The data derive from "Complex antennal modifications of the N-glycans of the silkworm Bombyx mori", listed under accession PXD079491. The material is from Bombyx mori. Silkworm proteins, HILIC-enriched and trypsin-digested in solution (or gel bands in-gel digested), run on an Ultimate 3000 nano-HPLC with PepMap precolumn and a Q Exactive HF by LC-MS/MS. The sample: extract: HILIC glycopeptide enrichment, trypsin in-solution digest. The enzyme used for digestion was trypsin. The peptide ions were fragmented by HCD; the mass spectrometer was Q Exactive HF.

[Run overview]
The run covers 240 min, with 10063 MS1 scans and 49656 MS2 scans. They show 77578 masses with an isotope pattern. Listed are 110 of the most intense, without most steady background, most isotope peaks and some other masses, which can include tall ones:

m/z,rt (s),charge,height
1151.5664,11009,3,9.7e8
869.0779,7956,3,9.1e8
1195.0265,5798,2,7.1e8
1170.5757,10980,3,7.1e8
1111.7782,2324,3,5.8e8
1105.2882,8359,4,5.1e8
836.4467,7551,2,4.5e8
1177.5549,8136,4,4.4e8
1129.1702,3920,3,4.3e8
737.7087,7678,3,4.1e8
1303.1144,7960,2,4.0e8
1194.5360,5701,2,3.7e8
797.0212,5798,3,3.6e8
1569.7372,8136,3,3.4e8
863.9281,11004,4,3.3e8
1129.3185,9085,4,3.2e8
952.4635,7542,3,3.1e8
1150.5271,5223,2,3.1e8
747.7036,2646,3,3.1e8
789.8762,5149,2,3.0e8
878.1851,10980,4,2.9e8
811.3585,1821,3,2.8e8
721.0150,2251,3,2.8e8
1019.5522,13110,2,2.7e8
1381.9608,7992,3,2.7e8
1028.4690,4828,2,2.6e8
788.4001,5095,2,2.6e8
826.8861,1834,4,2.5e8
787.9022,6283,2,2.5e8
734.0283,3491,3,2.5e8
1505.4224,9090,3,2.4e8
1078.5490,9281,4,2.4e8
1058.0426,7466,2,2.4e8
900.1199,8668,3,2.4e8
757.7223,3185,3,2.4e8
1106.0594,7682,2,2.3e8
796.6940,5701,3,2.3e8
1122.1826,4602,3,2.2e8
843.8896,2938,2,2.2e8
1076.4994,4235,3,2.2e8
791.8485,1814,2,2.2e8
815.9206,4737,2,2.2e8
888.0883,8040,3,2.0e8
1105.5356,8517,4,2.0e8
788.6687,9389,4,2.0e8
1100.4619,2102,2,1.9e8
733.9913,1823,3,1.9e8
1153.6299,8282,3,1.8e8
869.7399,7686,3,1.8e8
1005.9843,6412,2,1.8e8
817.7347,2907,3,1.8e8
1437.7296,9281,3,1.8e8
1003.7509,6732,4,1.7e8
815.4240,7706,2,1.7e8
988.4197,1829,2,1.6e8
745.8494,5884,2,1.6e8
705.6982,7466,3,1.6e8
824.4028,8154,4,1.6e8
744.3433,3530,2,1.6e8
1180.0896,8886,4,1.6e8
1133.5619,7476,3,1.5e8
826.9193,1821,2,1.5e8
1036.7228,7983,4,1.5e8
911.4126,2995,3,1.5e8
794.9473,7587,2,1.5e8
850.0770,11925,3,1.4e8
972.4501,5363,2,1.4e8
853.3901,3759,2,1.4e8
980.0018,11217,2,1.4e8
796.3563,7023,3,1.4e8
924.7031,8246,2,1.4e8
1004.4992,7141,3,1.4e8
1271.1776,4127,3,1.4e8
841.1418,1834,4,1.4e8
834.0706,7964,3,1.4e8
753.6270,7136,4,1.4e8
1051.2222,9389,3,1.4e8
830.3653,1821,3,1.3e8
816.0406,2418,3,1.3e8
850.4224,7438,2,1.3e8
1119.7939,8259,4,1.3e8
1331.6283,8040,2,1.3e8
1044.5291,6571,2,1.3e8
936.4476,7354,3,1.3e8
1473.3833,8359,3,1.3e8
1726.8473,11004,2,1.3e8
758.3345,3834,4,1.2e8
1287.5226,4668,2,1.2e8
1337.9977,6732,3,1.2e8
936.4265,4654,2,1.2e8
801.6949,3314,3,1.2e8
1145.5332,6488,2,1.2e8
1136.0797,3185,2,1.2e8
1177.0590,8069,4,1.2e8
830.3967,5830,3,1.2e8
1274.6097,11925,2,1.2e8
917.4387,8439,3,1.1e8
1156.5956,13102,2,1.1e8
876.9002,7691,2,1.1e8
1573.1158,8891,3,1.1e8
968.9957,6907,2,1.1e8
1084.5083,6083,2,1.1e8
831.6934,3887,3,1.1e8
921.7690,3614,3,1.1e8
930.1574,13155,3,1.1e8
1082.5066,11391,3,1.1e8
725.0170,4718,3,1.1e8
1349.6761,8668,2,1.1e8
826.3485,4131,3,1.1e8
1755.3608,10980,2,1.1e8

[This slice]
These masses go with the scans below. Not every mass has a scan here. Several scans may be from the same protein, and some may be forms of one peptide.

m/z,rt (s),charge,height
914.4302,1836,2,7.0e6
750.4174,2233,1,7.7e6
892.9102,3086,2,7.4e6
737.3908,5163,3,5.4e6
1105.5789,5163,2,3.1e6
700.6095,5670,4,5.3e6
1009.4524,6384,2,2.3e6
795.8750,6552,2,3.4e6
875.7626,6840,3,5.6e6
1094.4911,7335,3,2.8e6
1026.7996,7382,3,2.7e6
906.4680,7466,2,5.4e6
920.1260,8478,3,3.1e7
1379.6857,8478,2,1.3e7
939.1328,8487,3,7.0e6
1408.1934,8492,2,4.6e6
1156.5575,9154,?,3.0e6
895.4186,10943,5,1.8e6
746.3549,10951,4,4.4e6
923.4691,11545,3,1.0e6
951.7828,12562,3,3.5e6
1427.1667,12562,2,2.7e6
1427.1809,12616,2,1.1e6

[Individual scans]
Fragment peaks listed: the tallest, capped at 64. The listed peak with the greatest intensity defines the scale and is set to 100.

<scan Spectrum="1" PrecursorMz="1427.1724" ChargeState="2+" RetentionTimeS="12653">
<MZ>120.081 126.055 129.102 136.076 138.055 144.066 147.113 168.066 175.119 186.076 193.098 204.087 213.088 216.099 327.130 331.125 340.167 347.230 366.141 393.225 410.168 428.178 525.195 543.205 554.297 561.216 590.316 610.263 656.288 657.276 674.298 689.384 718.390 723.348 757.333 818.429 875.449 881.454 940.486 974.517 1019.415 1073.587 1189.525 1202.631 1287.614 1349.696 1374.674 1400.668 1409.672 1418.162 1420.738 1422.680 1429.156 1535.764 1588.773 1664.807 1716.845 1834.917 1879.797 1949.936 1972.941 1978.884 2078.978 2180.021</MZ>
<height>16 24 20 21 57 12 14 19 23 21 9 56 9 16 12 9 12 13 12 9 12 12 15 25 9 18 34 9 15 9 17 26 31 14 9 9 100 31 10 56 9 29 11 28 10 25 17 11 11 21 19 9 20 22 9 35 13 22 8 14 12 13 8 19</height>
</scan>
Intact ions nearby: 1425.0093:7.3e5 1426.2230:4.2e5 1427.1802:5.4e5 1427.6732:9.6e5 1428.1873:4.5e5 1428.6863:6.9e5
Explained peaks:
immonium F	120.08
y1-H2O+	129.10
y1+	147.11
b2-H2O+	213.09
int. TN	216.10
b3-H2O+	327.13
int. NTD	331.13
y3+	347.23
b4-H2O+	428.18
b5-H2O+	543.21
b5+	561.22
y5+	590.32
b6-H2O+	656.29
b6-NH3+	657.28
b6+	674.30
y6+	689.38
b7-H2O+	757.33
y7+	818.43
y8+	875.45
y9+	974.52
b9+	1019.42
y10+	1073.59
b11+	1189.53
y11+	1202.63
y12+	1349.70
parent-H2O++	1418.16
y13+	1420.74
y14+	1535.76
y15+	1664.81
y17+	1834.92
b17+	1879.80
y18+	1949.94
b18+	1978.88
y19+	2078.98
y20+	2180.02
Putative peptide: ETNTDITEDGIEDAFEVVGEVNETVK
Confidence in the match: 99%
Source protein: Coatomer subunit beta' (100379187, A0A8R2C5D3)

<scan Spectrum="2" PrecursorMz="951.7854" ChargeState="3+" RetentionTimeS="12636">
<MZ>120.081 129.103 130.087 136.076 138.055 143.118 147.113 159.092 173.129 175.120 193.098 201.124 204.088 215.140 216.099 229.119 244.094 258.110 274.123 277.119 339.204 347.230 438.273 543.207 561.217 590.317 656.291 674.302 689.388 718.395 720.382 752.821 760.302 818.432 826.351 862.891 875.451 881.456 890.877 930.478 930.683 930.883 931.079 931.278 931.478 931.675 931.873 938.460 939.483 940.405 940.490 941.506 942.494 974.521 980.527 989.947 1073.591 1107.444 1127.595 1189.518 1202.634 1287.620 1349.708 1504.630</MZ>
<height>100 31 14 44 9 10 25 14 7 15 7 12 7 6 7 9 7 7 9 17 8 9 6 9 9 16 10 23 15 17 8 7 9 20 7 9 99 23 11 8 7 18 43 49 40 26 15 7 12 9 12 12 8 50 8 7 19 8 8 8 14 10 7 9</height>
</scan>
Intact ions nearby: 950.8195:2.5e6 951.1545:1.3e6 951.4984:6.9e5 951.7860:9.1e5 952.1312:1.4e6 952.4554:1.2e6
The same neutral mass as scan 1, at another charge and at about the same time. The peaks in common include that scan's y5+, y6+, y7+, y8+, y9+, y10+, y11+ and y12+.
Explained peaks:
immonium F	120.08
y1-H2O+	129.10
y1-NH3+	130.09
y1+	147.11
int. TV-CO	173.13
int. TV	201.12
int. IT	215.14
int. TN	216.10
int. DI	229.12
int. NE	244.09
int. FE	277.12
y3+	347.23
b5-H2O+	543.21
b5+	561.22
y5+	590.32
b6-H2O+	656.29
b6+	674.30
y6+	689.39
y7+	818.43
y8+	875.45
y9+	974.52
y10+	1073.59
b11+	1189.52
y11+	1202.63
y12+	1349.71
b14+	1504.63
Putative peptide: ETNTDITEDGIEDAFEVVGEVNETVK
Confidence in the match: 99%
Source protein: Coatomer subunit beta' (100379187, A0A8R2C5D3)

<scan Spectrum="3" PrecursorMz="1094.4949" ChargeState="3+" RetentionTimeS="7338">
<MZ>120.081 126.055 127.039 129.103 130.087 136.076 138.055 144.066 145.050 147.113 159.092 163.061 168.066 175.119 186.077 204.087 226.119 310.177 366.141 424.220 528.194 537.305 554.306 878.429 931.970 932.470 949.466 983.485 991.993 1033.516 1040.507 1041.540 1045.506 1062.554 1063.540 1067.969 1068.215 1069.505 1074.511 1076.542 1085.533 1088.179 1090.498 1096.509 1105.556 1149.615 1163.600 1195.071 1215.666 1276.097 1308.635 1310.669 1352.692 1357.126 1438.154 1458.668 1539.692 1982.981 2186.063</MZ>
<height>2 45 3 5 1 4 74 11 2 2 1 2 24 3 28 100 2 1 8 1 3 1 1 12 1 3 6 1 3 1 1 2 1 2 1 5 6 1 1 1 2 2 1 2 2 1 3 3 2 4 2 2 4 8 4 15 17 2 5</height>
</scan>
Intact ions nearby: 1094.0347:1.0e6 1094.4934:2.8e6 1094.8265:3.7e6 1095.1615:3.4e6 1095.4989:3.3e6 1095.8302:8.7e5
Explained peaks:
immonium F	120.08
y1-H2O+	129.10
y1-NH3+	130.09
immonium Y	136.08
oxonium HexNAc fragment	138.06
oxonium HexNAc fragment	144.07
y1+	147.11
oxonium HexNAc-2H2O	168.07
oxonium HexNAc-H2O	186.08
oxonium HexNAc	204.09
b2-H2O+	226.12
y2+	310.18
oxonium HexHexNAc	366.14
y3+	424.22
oxonium Hex2HexNAc	528.19
y4+	537.31
y7+	878.43
y8+	949.47
Y0++	991.99
y9+	1062.55
b10+	1105.56
y10+	1163.60
Y2++	1195.07
Y3++	1276.10
y11+	1310.67
Y4++	1357.13
Y5++	1438.15
Y0+	1982.98
Y1+	2186.06
Putative peptide: DKDLSNFTLAPEDLNYK with an N-glycan of about 1298 Da, composition not settled
Confidence in the match: 90%
Source protein: Glucosylceramidase (A0A8R2G8D4)

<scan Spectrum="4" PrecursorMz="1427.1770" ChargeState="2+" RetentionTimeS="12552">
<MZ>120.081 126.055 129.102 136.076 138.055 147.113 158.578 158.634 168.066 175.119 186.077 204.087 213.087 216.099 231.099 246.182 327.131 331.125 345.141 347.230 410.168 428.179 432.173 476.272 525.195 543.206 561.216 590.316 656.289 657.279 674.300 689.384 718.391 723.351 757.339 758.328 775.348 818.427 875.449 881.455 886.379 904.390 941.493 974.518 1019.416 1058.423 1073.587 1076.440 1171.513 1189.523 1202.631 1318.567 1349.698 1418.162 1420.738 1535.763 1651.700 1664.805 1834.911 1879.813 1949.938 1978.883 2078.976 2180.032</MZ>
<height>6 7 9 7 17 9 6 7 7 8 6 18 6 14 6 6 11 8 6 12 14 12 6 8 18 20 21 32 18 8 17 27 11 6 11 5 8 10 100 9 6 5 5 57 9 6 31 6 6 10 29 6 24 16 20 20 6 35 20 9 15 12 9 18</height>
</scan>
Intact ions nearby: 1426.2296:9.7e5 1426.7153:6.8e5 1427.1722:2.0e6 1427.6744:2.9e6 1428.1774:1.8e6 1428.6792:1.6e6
The same neutral mass as scan 2, in a different charge state. The peaks in common include that scan's y5+, y6+, y7+, y8+, y9+, y10+, y11+ and y12+.
Explained peaks:
immonium F	120.08
y1-H2O+	129.10
y1+	147.11
b2-H2O+	213.09
int. TN	216.10
b2+	231.10
y2+	246.18
b3-H2O+	327.13
int. NTD	331.13
b3+	345.14
y3+	347.23
b4-H2O+	428.18
int. TNTD	432.17
y4+	476.27
b5-H2O+	543.21
b5+	561.22
y5+	590.32
b6-H2O+	656.29
b6-NH3+	657.28
b6+	674.30
y6+	689.38
b7-H2O+	757.34
b7-NH3+	758.33
b7+	775.35
y7+	818.43
y8+	875.45
b8-H2O+	886.38
b8+	904.39
y9+	974.52
b9+	1019.42
b10-H2O+	1058.42
y10+	1073.59
b10+	1076.44
b11-H2O+	1171.51
b11+	1189.52
y11+	1202.63
b12+	1318.57
y12+	1349.70
parent-H2O++	1418.16
y13+	1420.74
y14+	1535.76
b15+	1651.70
y15+	1664.81
y17+	1834.91
b17+	1879.81
y18+	1949.94
b18+	1978.88
y19+	2078.98
y20+	2180.03
Putative peptide: ETNTDITEDGIEDAFEVVGEVNETVK
Confidence in the match: 99%
Source protein: Coatomer subunit beta' (100379187, A0A8R2C5D3)

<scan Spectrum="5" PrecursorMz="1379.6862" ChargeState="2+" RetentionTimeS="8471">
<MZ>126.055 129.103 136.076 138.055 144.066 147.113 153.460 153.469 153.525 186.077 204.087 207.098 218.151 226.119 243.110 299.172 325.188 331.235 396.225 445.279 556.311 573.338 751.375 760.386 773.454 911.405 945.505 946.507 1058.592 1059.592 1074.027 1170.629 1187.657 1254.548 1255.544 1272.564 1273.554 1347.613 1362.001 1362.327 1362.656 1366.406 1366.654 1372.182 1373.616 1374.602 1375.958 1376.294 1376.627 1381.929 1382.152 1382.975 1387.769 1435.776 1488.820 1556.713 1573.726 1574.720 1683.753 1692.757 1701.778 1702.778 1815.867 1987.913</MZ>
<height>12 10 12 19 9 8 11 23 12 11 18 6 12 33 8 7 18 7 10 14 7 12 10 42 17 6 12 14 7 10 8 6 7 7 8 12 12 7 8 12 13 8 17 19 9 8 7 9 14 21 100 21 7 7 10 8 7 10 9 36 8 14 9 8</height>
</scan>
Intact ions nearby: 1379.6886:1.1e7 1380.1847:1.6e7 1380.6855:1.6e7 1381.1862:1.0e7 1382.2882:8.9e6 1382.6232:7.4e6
Explained peaks:
y1-H2O+	129.10
y1+	147.11
y2+	218.15
b3+	299.17
y3+	331.24
y4+	445.28
y5-NH3+	556.31
y5+	573.34
b7+	751.38
y7+	773.45
b8+	911.41
y9+	945.51
y9+ 13C	946.51
y10+	1058.59
b15-NH3+	1683.75
Putative peptide: GIQSVEHC(cam)C(cam)SITSLQLGDSIQNIAK
Confidence in the match: 90%
Source protein: Probable methylmalonate-semialdehyde/malonate-semialdehyde dehydrogenase [acylating], mitochondrial (A0A8R1WNM9)

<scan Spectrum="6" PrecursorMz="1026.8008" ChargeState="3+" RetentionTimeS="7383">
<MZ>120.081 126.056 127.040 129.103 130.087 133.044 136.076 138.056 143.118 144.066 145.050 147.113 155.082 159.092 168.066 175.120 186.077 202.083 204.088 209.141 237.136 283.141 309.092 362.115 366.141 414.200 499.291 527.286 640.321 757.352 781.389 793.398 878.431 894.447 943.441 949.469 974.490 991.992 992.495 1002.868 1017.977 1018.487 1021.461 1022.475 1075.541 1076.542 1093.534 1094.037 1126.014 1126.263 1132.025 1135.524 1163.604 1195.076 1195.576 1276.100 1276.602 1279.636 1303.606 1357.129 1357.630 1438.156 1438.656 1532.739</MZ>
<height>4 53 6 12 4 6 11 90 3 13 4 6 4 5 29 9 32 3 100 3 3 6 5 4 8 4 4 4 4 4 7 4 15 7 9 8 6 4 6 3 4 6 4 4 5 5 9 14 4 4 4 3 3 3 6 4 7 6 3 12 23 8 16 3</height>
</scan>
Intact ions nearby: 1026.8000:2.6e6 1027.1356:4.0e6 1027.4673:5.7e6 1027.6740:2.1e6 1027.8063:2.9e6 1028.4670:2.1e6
Explained peaks:
immonium F	120.08
y1-H2O+	129.10
y1-NH3+	130.09
immonium Y	136.08
oxonium HexNAc fragment	138.06
oxonium HexNAc fragment	144.07
y1+	147.11
oxonium HexNAc-2H2O	168.07
oxonium HexNAc-H2O	186.08
int. SN	202.08
oxonium HexNAc	204.09
oxonium HexHexNAc	366.14
y7+	878.43
y8+	949.47
Y0++	991.99
Y0++ 13C	992.50
Y1++	1093.53
Y1++ 13C	1094.04
y10+	1163.60
Y2++	1195.08
Y2++ 13C	1195.58
Y3++	1276.10
Y3++ 13C	1276.60
Y4++	1357.13
Y4++ 13C	1357.63
Y5++	1438.16
Y5++ 13C	1438.66
Putative peptide: DKDLSN(HexNAc3Hex3)FTLAPEDLNYK
Confidence in the match: 90%
Source protein: Glucosylceramidase (A0A8R2G8D4)

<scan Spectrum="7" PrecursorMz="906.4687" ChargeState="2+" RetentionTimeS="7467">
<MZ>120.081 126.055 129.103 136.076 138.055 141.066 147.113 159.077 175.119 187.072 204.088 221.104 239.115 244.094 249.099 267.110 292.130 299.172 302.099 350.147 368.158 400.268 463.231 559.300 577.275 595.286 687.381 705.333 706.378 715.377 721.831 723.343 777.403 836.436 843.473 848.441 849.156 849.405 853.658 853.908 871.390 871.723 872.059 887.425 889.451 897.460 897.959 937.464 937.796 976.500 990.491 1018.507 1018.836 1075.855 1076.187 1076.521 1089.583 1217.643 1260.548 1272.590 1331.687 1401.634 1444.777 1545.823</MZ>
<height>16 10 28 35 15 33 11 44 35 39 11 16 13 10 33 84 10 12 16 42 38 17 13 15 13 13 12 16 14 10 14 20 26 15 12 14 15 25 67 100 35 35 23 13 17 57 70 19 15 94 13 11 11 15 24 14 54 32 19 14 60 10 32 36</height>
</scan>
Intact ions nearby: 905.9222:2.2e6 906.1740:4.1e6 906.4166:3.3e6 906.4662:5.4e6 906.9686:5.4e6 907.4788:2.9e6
Explained peaks:
immonium F	120.08
y1+	175.12
a2+	239.12
b2-H2O+	249.10
b2+	267.11
b3-H2O+	350.15
b3+	368.16
b4-H2O+	463.23
y6+	559.30
b5-H2O+	577.28
b5+	595.29
b6-H2O+	705.33
b6+	723.34
y8+	777.40
b7+	836.44
y9+	848.44
b8-H2O+	889.45
parent-H2O++	897.46
parent-NH3++	897.96
y11+	976.50
b10-NH3+	1018.51
y12+	1089.58
y13+	1217.64
y14+	1331.69
y15+	1444.78
y16+	1545.82
Putative peptide: EHTLNQLAGAAFGAAGQR
Confidence in the match: 99%
Source protein: Probable methylmalonate-semialdehyde/malonate-semialdehyde dehydrogenase [acylating], mitochondrial (A0A8R1WNM9)

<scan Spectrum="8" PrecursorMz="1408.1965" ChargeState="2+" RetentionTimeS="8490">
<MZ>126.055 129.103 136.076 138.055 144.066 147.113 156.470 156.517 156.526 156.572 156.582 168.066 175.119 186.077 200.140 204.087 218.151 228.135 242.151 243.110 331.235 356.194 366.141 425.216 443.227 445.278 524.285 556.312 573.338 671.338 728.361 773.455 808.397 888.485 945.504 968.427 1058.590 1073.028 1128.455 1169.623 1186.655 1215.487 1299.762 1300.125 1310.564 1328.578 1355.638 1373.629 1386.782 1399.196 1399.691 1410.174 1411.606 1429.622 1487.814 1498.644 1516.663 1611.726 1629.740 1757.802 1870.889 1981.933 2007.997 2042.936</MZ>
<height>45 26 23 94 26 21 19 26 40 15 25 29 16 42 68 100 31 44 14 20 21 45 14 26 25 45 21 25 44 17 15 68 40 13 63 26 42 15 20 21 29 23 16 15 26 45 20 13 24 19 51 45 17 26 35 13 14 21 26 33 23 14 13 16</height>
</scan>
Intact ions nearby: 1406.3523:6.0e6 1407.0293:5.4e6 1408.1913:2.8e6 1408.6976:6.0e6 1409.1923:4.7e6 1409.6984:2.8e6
Explained peaks: -
Putative peptide: unassigned

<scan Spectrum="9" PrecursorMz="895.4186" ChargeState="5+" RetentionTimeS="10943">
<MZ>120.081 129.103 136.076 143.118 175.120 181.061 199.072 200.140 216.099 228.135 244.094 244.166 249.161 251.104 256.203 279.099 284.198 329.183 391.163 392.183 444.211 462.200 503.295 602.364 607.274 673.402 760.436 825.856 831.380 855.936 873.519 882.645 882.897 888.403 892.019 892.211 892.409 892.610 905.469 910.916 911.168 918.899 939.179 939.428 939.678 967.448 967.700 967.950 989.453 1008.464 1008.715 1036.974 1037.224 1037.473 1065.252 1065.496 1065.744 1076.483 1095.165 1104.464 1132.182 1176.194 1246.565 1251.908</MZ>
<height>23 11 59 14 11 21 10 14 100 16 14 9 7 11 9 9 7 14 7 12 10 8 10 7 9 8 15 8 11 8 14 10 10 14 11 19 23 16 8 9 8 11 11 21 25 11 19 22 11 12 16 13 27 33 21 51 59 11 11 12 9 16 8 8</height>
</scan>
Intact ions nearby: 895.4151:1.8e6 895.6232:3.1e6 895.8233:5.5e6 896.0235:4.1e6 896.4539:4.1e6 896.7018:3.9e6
Explained peaks:
immonium F	120.08
immonium Y	136.08
y1+	175.12
b2-NH3+	199.07
b2+	216.10
b3+	329.18
int. GFDA	391.16
int. LDY	392.18
b4+	444.21
b5+	607.27
y16++	825.86
y8+	831.38
y9+	888.40
y17++	918.90
y10+	989.45
y11+	1076.48
y30+++	1095.17
y32+++	1176.19
y34+++	1251.91
Putative peptide: SQLDYLNLDQSGFDALKDELSFHWGEHNHSTGPGSSPC(cam)AR
Confidence in the match: 90%
Source protein: ZU5 domain-containing protein (A0A8R2M8G5)

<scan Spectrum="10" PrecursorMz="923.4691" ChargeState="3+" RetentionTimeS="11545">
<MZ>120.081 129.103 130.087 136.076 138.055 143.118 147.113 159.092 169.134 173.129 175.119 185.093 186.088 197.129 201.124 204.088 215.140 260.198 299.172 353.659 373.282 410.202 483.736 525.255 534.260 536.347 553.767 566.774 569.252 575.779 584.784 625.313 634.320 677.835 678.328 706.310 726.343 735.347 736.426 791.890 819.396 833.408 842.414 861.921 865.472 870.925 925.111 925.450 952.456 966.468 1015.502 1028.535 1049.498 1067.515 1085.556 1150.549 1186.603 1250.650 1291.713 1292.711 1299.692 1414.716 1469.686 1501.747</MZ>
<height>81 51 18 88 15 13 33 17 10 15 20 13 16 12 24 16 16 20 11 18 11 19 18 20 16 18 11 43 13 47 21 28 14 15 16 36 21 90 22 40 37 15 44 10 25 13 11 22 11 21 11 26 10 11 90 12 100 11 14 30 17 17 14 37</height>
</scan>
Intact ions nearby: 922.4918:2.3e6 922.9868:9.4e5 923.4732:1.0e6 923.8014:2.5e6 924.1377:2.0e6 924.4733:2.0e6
Explained peaks:
immonium F	120.08
y1-H2O+	129.10
y1-NH3+	130.09
immonium Y	136.08
y1+	147.11
int. TV-CO	173.13
int. IT-H2O	197.13
int. TV	201.12
int. IT	215.14
y2+	260.20
b7++	353.66
y3+	373.28
b8++	410.20
b9++	483.74
b10-H2O++	525.26
b10++	534.26
y4+	536.35
b6+	569.25
b11-H2O++	575.78
b11++	584.78
b12-H2O++	625.31
b12++	634.32
b13++	677.84
b7+	706.31
b14-H2O++	726.34
b14++	735.35
y6+	736.43
b15++	791.89
b8+	819.40
b16-H2O++	833.41
b16++	842.41
b17-H2O++	861.92
y7+	865.47
b17++	870.93
b18++	952.46
b9+	966.47
y8+	1028.54
b10-H2O+	1049.50
b10+	1067.52
y9+	1085.56
b11-H2O+	1150.55
y10+	1186.60
y11+	1299.69
y12+	1414.72
b14+	1469.69
y13+	1501.75
Putative peptide: AASHMAHIFTTVSDITGYEAEYLLK
Confidence in the match: 99%
Source protein: Glycogen [starch] synthase (A0A8R2R433)

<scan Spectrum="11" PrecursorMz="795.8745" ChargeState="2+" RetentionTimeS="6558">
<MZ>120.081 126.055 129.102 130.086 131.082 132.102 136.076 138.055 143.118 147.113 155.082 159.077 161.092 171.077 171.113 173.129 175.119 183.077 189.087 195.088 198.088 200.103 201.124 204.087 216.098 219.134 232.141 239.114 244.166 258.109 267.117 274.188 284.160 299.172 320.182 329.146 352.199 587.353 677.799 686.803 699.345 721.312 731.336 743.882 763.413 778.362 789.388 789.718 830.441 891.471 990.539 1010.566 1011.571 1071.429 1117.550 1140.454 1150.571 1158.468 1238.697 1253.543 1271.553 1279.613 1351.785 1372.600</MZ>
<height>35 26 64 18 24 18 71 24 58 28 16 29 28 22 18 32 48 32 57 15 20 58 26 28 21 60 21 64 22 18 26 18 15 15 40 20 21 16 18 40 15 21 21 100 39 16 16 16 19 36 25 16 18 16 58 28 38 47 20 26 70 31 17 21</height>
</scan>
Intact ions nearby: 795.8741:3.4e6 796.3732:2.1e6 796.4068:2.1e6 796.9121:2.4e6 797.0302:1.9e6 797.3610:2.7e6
Explained peaks:
y1+	132.10
a2+	143.12
b2+	171.11
y2-H2O+	201.12
y2+	219.13
b3+	299.17
y3+	320.18
b12-H2O++	677.80
b12++	686.80
b13-H2O++	721.31
b9+	1071.43
b10-H2O+	1140.45
b10+	1158.47
b11-H2O+	1253.54
b11+	1271.55
b12+	1372.60
Putative peptide: GIQSVEHC(cam)C(cam)SITSL
Confidence in the match: 99%
Source protein: Probable methylmalonate-semialdehyde/malonate-semialdehyde dehydrogenase [acylating], mitochondrial (A0A8R1WNM9)

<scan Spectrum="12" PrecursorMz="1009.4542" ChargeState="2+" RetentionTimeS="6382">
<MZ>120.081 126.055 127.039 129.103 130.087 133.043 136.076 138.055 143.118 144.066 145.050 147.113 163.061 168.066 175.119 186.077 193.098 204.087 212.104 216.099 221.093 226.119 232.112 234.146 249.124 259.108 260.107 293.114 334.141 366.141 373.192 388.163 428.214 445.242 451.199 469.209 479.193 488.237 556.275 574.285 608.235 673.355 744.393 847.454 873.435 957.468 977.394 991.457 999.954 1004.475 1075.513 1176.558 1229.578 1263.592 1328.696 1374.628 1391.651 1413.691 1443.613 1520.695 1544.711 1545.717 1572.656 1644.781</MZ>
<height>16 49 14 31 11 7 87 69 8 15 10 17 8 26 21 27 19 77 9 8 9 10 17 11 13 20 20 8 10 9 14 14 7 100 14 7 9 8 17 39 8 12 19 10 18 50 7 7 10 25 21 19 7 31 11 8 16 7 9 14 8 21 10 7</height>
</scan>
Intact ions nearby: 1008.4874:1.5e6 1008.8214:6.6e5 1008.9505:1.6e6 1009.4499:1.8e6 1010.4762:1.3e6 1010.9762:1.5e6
Explained peaks:
immonium F	120.08
y1-H2O+	129.10
y1-NH3+	130.09
immonium Y	136.08
y1+	147.11
int. GY-CO	193.10
int. PN	212.10
int. QS	216.10
int. GY	221.09
y2+	234.15
a2+	249.12
b2-H2O+	259.11
int. YE	293.11
b3+	334.14
y4-NH3+	428.21
y4+	445.24
b4-H2O+	479.19
y5-H2O+	556.28
y5+	574.29
b5-H2O+	608.24
y6+	673.36
y7+	744.39
y8+	873.44
y9+	1004.48
y10+	1075.51
y11+	1176.56
y12+	1263.59
y13-NH3+	1374.63
y13+	1391.65
b13+	1443.61
y14+	1520.70
b14+	1572.66
Putative peptide: EFGYEQSTAMEAVEPNSK with an M+1 precursor
Confidence in the match: 99%
Source protein: Coatomer subunit beta' (100379187, A0A8R2C5D3)

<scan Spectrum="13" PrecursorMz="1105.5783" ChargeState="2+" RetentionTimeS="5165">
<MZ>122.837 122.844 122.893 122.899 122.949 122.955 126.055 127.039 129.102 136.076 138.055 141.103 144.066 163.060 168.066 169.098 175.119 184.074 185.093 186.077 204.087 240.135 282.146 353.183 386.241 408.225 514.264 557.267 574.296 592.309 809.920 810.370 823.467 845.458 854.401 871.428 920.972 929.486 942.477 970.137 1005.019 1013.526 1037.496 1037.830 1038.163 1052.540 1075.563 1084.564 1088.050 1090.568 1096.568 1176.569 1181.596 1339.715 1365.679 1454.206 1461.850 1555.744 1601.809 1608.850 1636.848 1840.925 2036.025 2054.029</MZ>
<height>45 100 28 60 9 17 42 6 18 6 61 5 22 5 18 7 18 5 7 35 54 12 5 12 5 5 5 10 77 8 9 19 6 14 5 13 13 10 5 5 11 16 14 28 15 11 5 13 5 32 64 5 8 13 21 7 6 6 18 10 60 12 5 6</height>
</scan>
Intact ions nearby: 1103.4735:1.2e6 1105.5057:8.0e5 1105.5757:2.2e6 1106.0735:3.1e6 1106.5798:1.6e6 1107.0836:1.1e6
Explained peaks:
y1+	175.12
b8+	942.48
b9+	1013.53
b10+	1084.56
parent-H2O++	1096.57
b19+	2036.03
y19+	2054.03
Putative peptide: RIPETTFPAAARQSDIPSPR
Confidence in the match: 90%
Source protein: BRCT domain-containing protein (A0A8R1WH24)

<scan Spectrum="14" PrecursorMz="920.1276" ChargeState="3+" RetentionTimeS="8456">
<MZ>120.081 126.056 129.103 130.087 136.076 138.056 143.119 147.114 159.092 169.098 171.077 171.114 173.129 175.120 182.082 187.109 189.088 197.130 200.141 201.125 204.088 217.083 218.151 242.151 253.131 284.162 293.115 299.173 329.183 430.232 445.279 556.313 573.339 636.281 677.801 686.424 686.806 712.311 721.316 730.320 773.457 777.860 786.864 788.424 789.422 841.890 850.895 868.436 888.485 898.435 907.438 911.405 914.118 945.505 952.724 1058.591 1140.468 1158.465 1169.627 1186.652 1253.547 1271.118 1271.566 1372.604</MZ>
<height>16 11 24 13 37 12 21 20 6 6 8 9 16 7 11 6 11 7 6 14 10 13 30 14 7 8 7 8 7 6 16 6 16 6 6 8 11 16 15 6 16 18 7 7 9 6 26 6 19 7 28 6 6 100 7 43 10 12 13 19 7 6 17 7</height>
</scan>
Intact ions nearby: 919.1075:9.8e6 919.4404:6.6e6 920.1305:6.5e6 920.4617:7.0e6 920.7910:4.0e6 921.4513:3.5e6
Same neutral mass as scan 5, in a different charge state and at about the same time. The peaks in common include scan 5's b8+, y1+, y2+, y4+, y5+, y7+, y9+ and y10+.
Explained peaks:
y1-H2O+	129.10
y1-NH3+	130.09
a2+	143.12
y1+	147.11
int. SV-H2O	169.10
int. TS-H2O	171.08
b2+	171.11
int. SV	187.11
int. TS	189.09
y2-H2O+	200.14
y2-NH3+	201.13
y2+	218.15
int. IQ	242.15
b3+	299.17
int. IQS	329.18
int. TSLQ	430.23
y4+	445.28
y5-NH3+	556.31
y5+	573.34
b11++	636.28
b12-H2O++	677.80
y6+	686.42
b12++	686.81
b13-H2O++	721.32
b13++	730.32
y7+	773.46
b14-H2O++	777.86
b14++	786.86
b15-H2O++	841.89
b15++	850.90
y8+	888.49
b16-H2O++	898.44
b16++	907.44
b8+	911.41
parent-H2O+++	914.12
y9+	945.51
y10+	1058.59
b10-H2O+	1140.47
b10+	1158.47
y11-NH3+	1169.63
y11+	1186.65
b11-H2O+	1253.55
b23++	1271.12
b11+	1271.57
b12+	1372.60
Putative peptide: GIQSVEHC(cam)C(cam)SITSLQLGDSIQNIAK
Confidence in the match: 99%
Source protein: Probable methylmalonate-semialdehyde/malonate-semialdehyde dehydrogenase [acylating], mitochondrial (A0A8R1WNM9)

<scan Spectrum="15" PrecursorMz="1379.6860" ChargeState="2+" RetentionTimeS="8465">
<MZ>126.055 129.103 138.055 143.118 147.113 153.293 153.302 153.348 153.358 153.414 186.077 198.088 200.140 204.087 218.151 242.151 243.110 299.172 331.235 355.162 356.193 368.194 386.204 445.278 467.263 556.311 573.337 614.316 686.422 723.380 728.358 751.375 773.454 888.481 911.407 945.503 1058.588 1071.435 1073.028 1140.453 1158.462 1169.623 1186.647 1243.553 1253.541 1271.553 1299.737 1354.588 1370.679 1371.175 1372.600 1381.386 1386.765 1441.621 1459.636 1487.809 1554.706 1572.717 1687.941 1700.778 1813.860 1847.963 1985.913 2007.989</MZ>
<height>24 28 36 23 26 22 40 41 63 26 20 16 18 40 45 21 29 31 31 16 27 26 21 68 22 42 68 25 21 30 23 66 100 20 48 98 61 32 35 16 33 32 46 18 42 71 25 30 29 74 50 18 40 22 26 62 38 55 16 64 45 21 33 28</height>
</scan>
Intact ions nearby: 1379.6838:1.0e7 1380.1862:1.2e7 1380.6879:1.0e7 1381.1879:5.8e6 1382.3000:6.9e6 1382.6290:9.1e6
Same precursor as scan 5 and at about the same time. Shared peaks include scan 5's y1+, y2+, y3+, y4+, y5+, y7+, y9+ and y10+.
Explained peaks:
y1-H2O+	129.10
a2+	143.12
y1+	147.11
y2-H2O+	200.14
y2+	218.15
int. IQ	242.15
int. QN	243.11
b3+	299.17
y3+	331.24
int. IQN	356.19
b4-H2O+	368.19
b4+	386.20
y4+	445.28
b5-H2O+	467.26
y5-NH3+	556.31
y5+	573.34
b6+	614.32
y6+	686.42
a7+	723.38
b7+	751.38
y7+	773.45
y8+	888.48
b8+	911.41
y9+	945.50
y10+	1058.59
b9+	1071.44
y19++	1073.03
b10-H2O+	1140.45
b10+	1158.46
y11-NH3+	1169.62
y11+	1186.65
a11+	1243.55
b11-H2O+	1253.54
b11+	1271.55
y12+	1299.74
b12-H2O+	1354.59
parent-H2O++	1370.68
parent-NH3++	1371.18
b12+	1372.60
y13+	1386.77
b13-H2O+	1441.62
b13+	1459.64
y14+	1487.81
b14-H2O+	1554.71
b14+	1572.72
y16+	1687.94
b15+	1700.78
b16+	1813.86
y17+	1847.96
b18+	1985.91
y18+	2007.99
Putative peptide: GIQSVEHC(cam)C(cam)SITSLQLGDSIQNIAK
Confidence in the match: 99%
Source protein: Probable methylmalonate-semialdehyde/malonate-semialdehyde dehydrogenase [acylating], mitochondrial (A0A8R1WNM9)

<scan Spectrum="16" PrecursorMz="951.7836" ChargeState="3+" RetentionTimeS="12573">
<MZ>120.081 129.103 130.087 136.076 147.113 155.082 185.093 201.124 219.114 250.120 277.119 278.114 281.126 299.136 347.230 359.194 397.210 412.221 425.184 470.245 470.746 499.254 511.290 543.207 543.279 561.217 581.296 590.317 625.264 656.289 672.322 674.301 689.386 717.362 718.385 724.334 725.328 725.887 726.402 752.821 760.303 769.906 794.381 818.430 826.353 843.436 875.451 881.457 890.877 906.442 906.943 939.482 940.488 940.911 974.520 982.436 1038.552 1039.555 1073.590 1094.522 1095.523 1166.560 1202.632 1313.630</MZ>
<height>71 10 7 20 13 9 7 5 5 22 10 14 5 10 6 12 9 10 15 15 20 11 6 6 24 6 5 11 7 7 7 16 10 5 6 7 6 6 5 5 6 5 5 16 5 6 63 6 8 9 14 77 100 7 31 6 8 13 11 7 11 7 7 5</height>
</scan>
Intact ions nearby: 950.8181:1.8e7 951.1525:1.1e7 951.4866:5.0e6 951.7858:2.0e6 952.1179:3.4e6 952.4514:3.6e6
The same neutral mass as scan 1, in a different charge state. Recurring here: that scan's y3+, y5+, y6+, y7+, y8+, y9+, y10+ and y11+.
Explained peaks:
immonium F	120.08
y1-H2O+	129.10
y1-NH3+	130.09
y1+	147.11
y3+	347.23
b5-H2O+	543.21
b5+	561.22
y5+	590.32
b6-H2O+	656.29
b6+	674.30
y6+	689.39
y7+	818.43
y8+	875.45
y9+	974.52
y10+	1073.59
y11+	1202.63
Putative peptide: ETNTDITEDGIEDAFEVVGEVNETVK
Confidence in the match: 90%
Source protein: Coatomer subunit beta' (100379187, A0A8R2C5D3)

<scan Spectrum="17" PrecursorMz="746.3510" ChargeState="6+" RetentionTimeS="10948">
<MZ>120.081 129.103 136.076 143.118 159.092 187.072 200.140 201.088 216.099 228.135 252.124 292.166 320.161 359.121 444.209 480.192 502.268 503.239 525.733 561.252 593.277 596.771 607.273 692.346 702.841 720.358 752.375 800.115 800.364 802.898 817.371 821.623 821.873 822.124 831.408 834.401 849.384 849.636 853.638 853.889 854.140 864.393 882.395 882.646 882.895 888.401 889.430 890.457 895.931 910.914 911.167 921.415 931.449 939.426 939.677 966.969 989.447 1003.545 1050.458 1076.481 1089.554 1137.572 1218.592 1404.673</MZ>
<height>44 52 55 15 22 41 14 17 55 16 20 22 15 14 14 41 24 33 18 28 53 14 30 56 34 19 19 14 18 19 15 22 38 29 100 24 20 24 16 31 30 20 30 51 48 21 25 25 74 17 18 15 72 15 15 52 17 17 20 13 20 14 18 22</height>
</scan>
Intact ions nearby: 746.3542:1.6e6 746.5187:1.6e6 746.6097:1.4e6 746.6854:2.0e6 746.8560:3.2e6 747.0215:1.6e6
Same neutral mass as scan 9, at another charge and at about the same time. Recurring here: that scan's b2+, b4+, b5+, y9+, y10+ and y11+.
Explained peaks:
immonium F	120.08
immonium Y	136.08
immonium W	159.09
b2+	216.10
y4++	252.12
b4+	444.21
y4+	503.24
b5+	607.27
b6+	720.36
b7+	834.40
y9+	888.40
y10+	989.45
y11+	1076.48
Putative peptide: SQLDYLNLDQSGFDALKDELSFHWGEHNHSTGPGSSPC(cam)AR
Confidence in the match: 90%
Source protein: ZU5 domain-containing protein (A0A8R2M8G5)

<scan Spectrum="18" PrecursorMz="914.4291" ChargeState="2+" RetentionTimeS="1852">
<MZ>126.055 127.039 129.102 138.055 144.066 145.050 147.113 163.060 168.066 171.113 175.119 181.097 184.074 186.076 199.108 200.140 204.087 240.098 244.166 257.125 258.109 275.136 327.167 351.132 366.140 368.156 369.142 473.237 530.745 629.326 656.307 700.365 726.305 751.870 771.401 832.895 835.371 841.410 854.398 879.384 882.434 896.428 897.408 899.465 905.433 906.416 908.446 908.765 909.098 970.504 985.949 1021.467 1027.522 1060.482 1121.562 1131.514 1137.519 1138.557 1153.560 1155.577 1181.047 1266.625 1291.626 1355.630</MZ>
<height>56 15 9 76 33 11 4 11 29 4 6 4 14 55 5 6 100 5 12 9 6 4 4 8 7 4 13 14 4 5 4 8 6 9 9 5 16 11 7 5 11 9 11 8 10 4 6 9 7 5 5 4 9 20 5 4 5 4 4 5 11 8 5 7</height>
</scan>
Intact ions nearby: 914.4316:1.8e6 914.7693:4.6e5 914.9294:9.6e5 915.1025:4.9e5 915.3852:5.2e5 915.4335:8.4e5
Explained peaks:
y2-H2O+	257.13
y2-NH3+	258.11
y2+	275.14
y4+	473.24
b7+	726.31
b8+	854.40
parent-CH4SO++	882.43
parent-H2O++	905.43
b11+	1121.56
y11-H2O+	1155.58
b13-CH4SO+	1291.63
b13+	1355.63
Putative peptide: ESDVSHAKPAVSM(ox)PTQQ
Confidence in the match: 90%
Source protein: Probable methylmalonate-semialdehyde/malonate-semialdehyde dehydrogenase [acylating], mitochondrial (A0A8R1WNM9)

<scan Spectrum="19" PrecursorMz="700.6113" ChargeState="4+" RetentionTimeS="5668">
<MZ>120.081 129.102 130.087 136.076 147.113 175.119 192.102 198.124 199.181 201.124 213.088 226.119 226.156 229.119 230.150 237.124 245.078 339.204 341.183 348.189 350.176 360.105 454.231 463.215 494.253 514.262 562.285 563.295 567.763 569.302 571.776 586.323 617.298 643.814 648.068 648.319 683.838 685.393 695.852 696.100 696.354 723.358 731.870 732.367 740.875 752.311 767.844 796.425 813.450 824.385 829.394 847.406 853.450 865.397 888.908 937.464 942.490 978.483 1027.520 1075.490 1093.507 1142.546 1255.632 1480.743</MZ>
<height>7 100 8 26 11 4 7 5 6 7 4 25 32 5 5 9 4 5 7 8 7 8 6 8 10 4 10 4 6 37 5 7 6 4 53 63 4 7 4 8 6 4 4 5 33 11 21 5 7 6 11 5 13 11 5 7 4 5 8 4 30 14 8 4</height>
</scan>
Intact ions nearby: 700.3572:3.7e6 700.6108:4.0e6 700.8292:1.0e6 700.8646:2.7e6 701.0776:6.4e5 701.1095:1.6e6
Explained peaks:
y1-H2O+	129.10
y1-NH3+	130.09
immonium Y	136.08
y1+	147.11
a2+	237.12
int. PQL	339.20
int. DPK	341.18
y3+	348.19
y6++	350.18
int. DED	360.11
int. PQLN(deam)	454.23
y4+	463.22
y14+++	494.25
y10++	514.26
y5+	562.29
y16+++	569.30
y11++	571.78
y13-NH3++	683.84
parent-H2O++++	695.85
parent-NH3++++	696.10
parent-NH3++++ 13C	696.35
y14-H2O++	731.87
y14-NH3++	732.37
y14++	740.88
b6+	752.31
y16++	853.45
b7+	865.40
b8+	978.48
y10+	1027.52
b9-H2O+	1075.49
b9+	1093.51
y11+	1142.55
y12+	1255.63
y14+	1480.74
Putative peptide: YTKDEDIIDPKPQLN(deam)GGTLHVDSNK with an M+1 precursor
Confidence in the match: 90%
Source protein: ZU5 domain-containing protein (A0A8R2M8G5)

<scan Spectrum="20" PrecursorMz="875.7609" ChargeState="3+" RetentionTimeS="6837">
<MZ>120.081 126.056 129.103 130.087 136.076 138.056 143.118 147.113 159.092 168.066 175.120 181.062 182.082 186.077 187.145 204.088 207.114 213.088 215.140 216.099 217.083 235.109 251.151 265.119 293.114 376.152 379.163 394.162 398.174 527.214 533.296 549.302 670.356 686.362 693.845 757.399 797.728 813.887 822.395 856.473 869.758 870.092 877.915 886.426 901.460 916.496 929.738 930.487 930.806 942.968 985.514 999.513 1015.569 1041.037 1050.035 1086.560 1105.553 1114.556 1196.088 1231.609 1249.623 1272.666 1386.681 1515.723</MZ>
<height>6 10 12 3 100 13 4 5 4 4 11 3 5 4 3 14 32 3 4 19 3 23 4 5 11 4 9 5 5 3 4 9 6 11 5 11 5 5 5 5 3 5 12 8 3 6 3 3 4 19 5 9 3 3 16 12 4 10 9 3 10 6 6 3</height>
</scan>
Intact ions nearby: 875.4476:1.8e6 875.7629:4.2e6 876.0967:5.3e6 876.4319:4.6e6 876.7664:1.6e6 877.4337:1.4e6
Explained peaks:
immonium Y	136.08
y1+	175.12
int. TL-CO	187.15
a2+	207.11
int. TL	215.14
b2+	235.11
int. YT	265.12
int. YE	293.11
int. YET-H2O	376.15
int. YET	394.16
b3+	398.17
b4+	527.21
y5+	549.30
y6+	686.36
y12++	693.85
y7+	757.40
y20+++	797.73
y14-NH3++	813.89
y14++	822.40
y8+	856.47
parent-H2O+++	869.76
parent-NH3+++	870.09
y15-NH3++	877.92
y15++	886.43
y16++	942.97
y9+	985.51
y17++	999.51
y18-H2O++	1041.04
y18++	1050.04
y10+	1086.56
y19-H2O++	1105.55
y19++	1114.56
y20++	1196.09
y21++	1231.61
y11+	1249.62
y12+	1386.68
y13+	1515.72
Putative peptide: YAYETLLQQEHYTEVAHSTSVR
Confidence in the match: 99%
Source protein: ZU5 domain-containing protein (A0A8R2M8G5)

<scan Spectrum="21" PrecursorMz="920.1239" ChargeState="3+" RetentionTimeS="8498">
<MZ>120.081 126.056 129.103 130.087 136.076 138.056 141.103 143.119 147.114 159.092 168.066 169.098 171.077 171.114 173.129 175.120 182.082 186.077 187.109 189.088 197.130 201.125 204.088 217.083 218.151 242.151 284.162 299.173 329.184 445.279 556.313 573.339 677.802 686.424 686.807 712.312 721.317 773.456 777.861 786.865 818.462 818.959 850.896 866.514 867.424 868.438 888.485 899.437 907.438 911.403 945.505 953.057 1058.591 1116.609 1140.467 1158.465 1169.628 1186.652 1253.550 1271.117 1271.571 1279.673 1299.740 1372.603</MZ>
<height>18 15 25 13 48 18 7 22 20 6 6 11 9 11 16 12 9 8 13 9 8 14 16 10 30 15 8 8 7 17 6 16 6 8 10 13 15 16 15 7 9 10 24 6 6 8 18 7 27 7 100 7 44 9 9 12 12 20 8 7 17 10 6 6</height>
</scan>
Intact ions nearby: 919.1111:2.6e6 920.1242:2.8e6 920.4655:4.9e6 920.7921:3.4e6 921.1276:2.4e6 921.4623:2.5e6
The same neutral mass as scan 15, at another charge. The peaks in common include that scan's y5+, y6+, y7+, y8+, y9+, y10+, y11+ and y12+.
Explained peaks:
y1-H2O+	129.10
y1-NH3+	130.09
a2+	143.12
y1+	147.11
int. SV-H2O	169.10
int. TS-H2O	171.08
b2+	171.11
int. SV	187.11
int. TS	189.09
y2-NH3+	201.13
y2+	218.15
int. IQ	242.15
b3+	299.17
int. IQS	329.18
y4+	445.28
y5-NH3+	556.31
y5+	573.34
b12-H2O++	677.80
y6+	686.42
b12++	686.81
b13-H2O++	721.32
y7+	773.46
b14-H2O++	777.86
b14++	786.87
b15++	850.90
y8+	888.49
b16++	907.44
b8+	911.40
y9+	945.51
y10+	1058.59
b10-H2O+	1140.47
b10+	1158.47
y11-NH3+	1169.63
y11+	1186.65
b11-H2O+	1253.55
b23++	1271.12
y12+	1299.74
b12+	1372.60
Putative peptide: GIQSVEHC(cam)C(cam)SITSLQLGDSIQNIAK
Confidence in the match: 99%
Source protein: Probable methylmalonate-semialdehyde/malonate-semialdehyde dehydrogenase [acylating], mitochondrial (A0A8R1WNM9)

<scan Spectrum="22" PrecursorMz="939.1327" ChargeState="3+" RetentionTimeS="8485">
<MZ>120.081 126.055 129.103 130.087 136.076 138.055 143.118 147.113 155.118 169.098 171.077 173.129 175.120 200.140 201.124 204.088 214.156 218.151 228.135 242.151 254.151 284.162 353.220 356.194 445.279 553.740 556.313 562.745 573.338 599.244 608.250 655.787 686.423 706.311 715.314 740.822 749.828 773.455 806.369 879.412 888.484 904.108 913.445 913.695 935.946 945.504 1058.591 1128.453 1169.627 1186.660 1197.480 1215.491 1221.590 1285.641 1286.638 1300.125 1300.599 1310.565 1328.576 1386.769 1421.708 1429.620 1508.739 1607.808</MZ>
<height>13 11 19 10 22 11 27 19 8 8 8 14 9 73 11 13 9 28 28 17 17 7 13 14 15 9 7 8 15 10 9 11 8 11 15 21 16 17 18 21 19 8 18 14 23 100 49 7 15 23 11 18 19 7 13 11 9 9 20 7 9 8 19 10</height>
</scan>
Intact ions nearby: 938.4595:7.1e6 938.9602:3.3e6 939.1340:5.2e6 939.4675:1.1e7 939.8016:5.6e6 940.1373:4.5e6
Compared with scan 14, this peptide measures about 57.02 Da heavier. The peaks in common include that scan's y2+, y4+, y5+, y6+, y7+, y8+, y9+ and y10+. Shifted by that mass: scan 14's b2+ to 228.14, b3+ to 356.19, b10+ to 1215.49, b11+ to 1328.58, b12+ to 1429.62.
Explained peaks:
y1-H2O+	129.10
y1-NH3+	130.09
y1+	147.11
a2+	200.14
y2-NH3+	201.12
int. IQ-CO	214.16
y2+	218.15
b2+	228.14
int. IQ	242.15
b3+	356.19
y4+	445.28
y5-NH3+	556.31
y5+	573.34
b10-H2O++	599.24
b10++	608.25
b11-H2O++	655.79
y6+	686.42
b12-H2O++	706.31
b12++	715.31
b13-H2O++	749.83
y7+	773.46
b14-H2O++	806.37
b15++	879.41
y8+	888.48
b16++	935.95
y9+	945.50
y10+	1058.59
b9+	1128.45
y11-NH3+	1169.63
b10-H2O+	1197.48
b10+	1215.49
y22-H2O++	1221.59
b11-H2O+	1310.57
b11+	1328.58
y13+	1386.77
b12+	1429.62
Putative peptide: (cam)-GIQSVEHC(cam)C(cam)SITSLQLGDSIQNIAK
Confidence in the match: 60%
Source protein: Probable methylmalonate-semialdehyde/malonate-semialdehyde dehydrogenase [acylating], mitochondrial (A0A8R1WNM9), if the peptide is right

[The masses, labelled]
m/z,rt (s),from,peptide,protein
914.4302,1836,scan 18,ESDVSHAKPAVSM(ox)PTQQ,"Probable methylmalonate-semialdehyde/malonate-semialdehyde dehydrogenase [acylating], mitochondrial (A0A8R1WNM9)"
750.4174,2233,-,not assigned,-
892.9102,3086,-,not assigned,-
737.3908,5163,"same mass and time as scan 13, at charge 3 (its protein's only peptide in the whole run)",RIPETTFPAAARQSDIPSPR,BRCT domain-containing protein (A0A8R1WH24) (rests on one peptide)
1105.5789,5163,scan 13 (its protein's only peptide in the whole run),RIPETTFPAAARQSDIPSPR,BRCT domain-containing protein (A0A8R1WH24) (rests on one peptide)
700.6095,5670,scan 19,YTKDEDIIDPKPQLN(deam)GGTLHVDSNK with an M+1 precursor,ZU5 domain-containing protein (A0A8R2M8G5)
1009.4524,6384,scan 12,EFGYEQSTAMEAVEPNSK with an M+1 precursor,Coatomer subunit beta' (A0A8R2C5D3)
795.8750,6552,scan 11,GIQSVEHC(cam)C(cam)SITSL,"Probable methylmalonate-semialdehyde/malonate-semialdehyde dehydrogenase [acylating], mitochondrial (A0A8R1WNM9)"
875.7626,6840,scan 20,YAYETLLQQEHYTEVAHSTSVR,ZU5 domain-containing protein (A0A8R2M8G5)
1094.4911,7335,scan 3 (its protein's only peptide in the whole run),DKDLSNFTLAPEDLNYK carrying about 1298 Da of N-glycan of unsettled composition,Glucosylceramidase (A0A8R2G8D4) (rests on one peptide)
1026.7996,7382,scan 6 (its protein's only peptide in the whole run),DKDLSN(HexNAc3Hex3)FTLAPEDLNYK,Glucosylceramidase (A0A8R2G8D4) (rests on one peptide)
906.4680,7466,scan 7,EHTLNQLAGAAFGAAGQR,"Probable methylmalonate-semialdehyde/malonate-semialdehyde dehydrogenase [acylating], mitochondrial (A0A8R1WNM9)"
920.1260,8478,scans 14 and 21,GIQSVEHC(cam)C(cam)SITSLQLGDSIQNIAK,"Probable methylmalonate-semialdehyde/malonate-semialdehyde dehydrogenase [acylating], mitochondrial (A0A8R1WNM9)"
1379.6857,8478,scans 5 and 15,GIQSVEHC(cam)C(cam)SITSLQLGDSIQNIAK,"Probable methylmalonate-semialdehyde/malonate-semialdehyde dehydrogenase [acylating], mitochondrial (A0A8R1WNM9)"
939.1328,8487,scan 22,(cam)-GIQSVEHC(cam)C(cam)SITSLQLGDSIQNIAK (uncertain),"Probable methylmalonate-semialdehyde/malonate-semialdehyde dehydrogenase [acylating], mitochondrial (A0A8R1WNM9), if the peptide is right"
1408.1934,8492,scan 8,not assigned,-
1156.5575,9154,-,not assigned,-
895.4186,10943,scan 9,SQLDYLNLDQSGFDALKDELSFHWGEHNHSTGPGSSPC(cam)AR,ZU5 domain-containing protein (A0A8R2M8G5)
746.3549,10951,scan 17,SQLDYLNLDQSGFDALKDELSFHWGEHNHSTGPGSSPC(cam)AR,ZU5 domain-containing protein (A0A8R2M8G5)
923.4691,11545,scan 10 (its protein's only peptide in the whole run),AASHMAHIFTTVSDITGYEAEYLLK,Glycogen [starch] synthase (A0A8R2R433) (rests on one peptide)
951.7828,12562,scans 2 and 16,ETNTDITEDGIEDAFEVVGEVNETVK,Coatomer subunit beta' (A0A8R2C5D3)
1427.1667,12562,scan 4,ETNTDITEDGIEDAFEVVGEVNETVK,Coatomer subunit beta' (A0A8R2C5D3)
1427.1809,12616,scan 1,ETNTDITEDGIEDAFEVVGEVNETVK,Coatomer subunit beta' (A0A8R2C5D3)

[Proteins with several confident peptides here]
- Scans 1, 2, 4, 12 and 16: 2 peptides of Coatomer subunit beta' (100379187, A0A8R2C5D3). These scans cover residues 508-533 and 830-847 of its 939 residues.
- Scans 5, 7, 11, 14, 15, 18 and 21: 4 peptides of Probable methylmalonate-semialdehyde/malonate-semialdehyde dehydrogenase [acylating], mitochondrial (A0A8R1WNM9). These scans cover residues 129-153, 287-304 and 506-522 of its 522 residues. Scan 22 may belong here too.
- Scans 9, 17, 19 and 20: 3 peptides of ZU5 domain-containing protein (A0A8R2M8G5). These scans cover residues 1264-1285, 1374-1413 and 1431-1455 of its 2540 residues.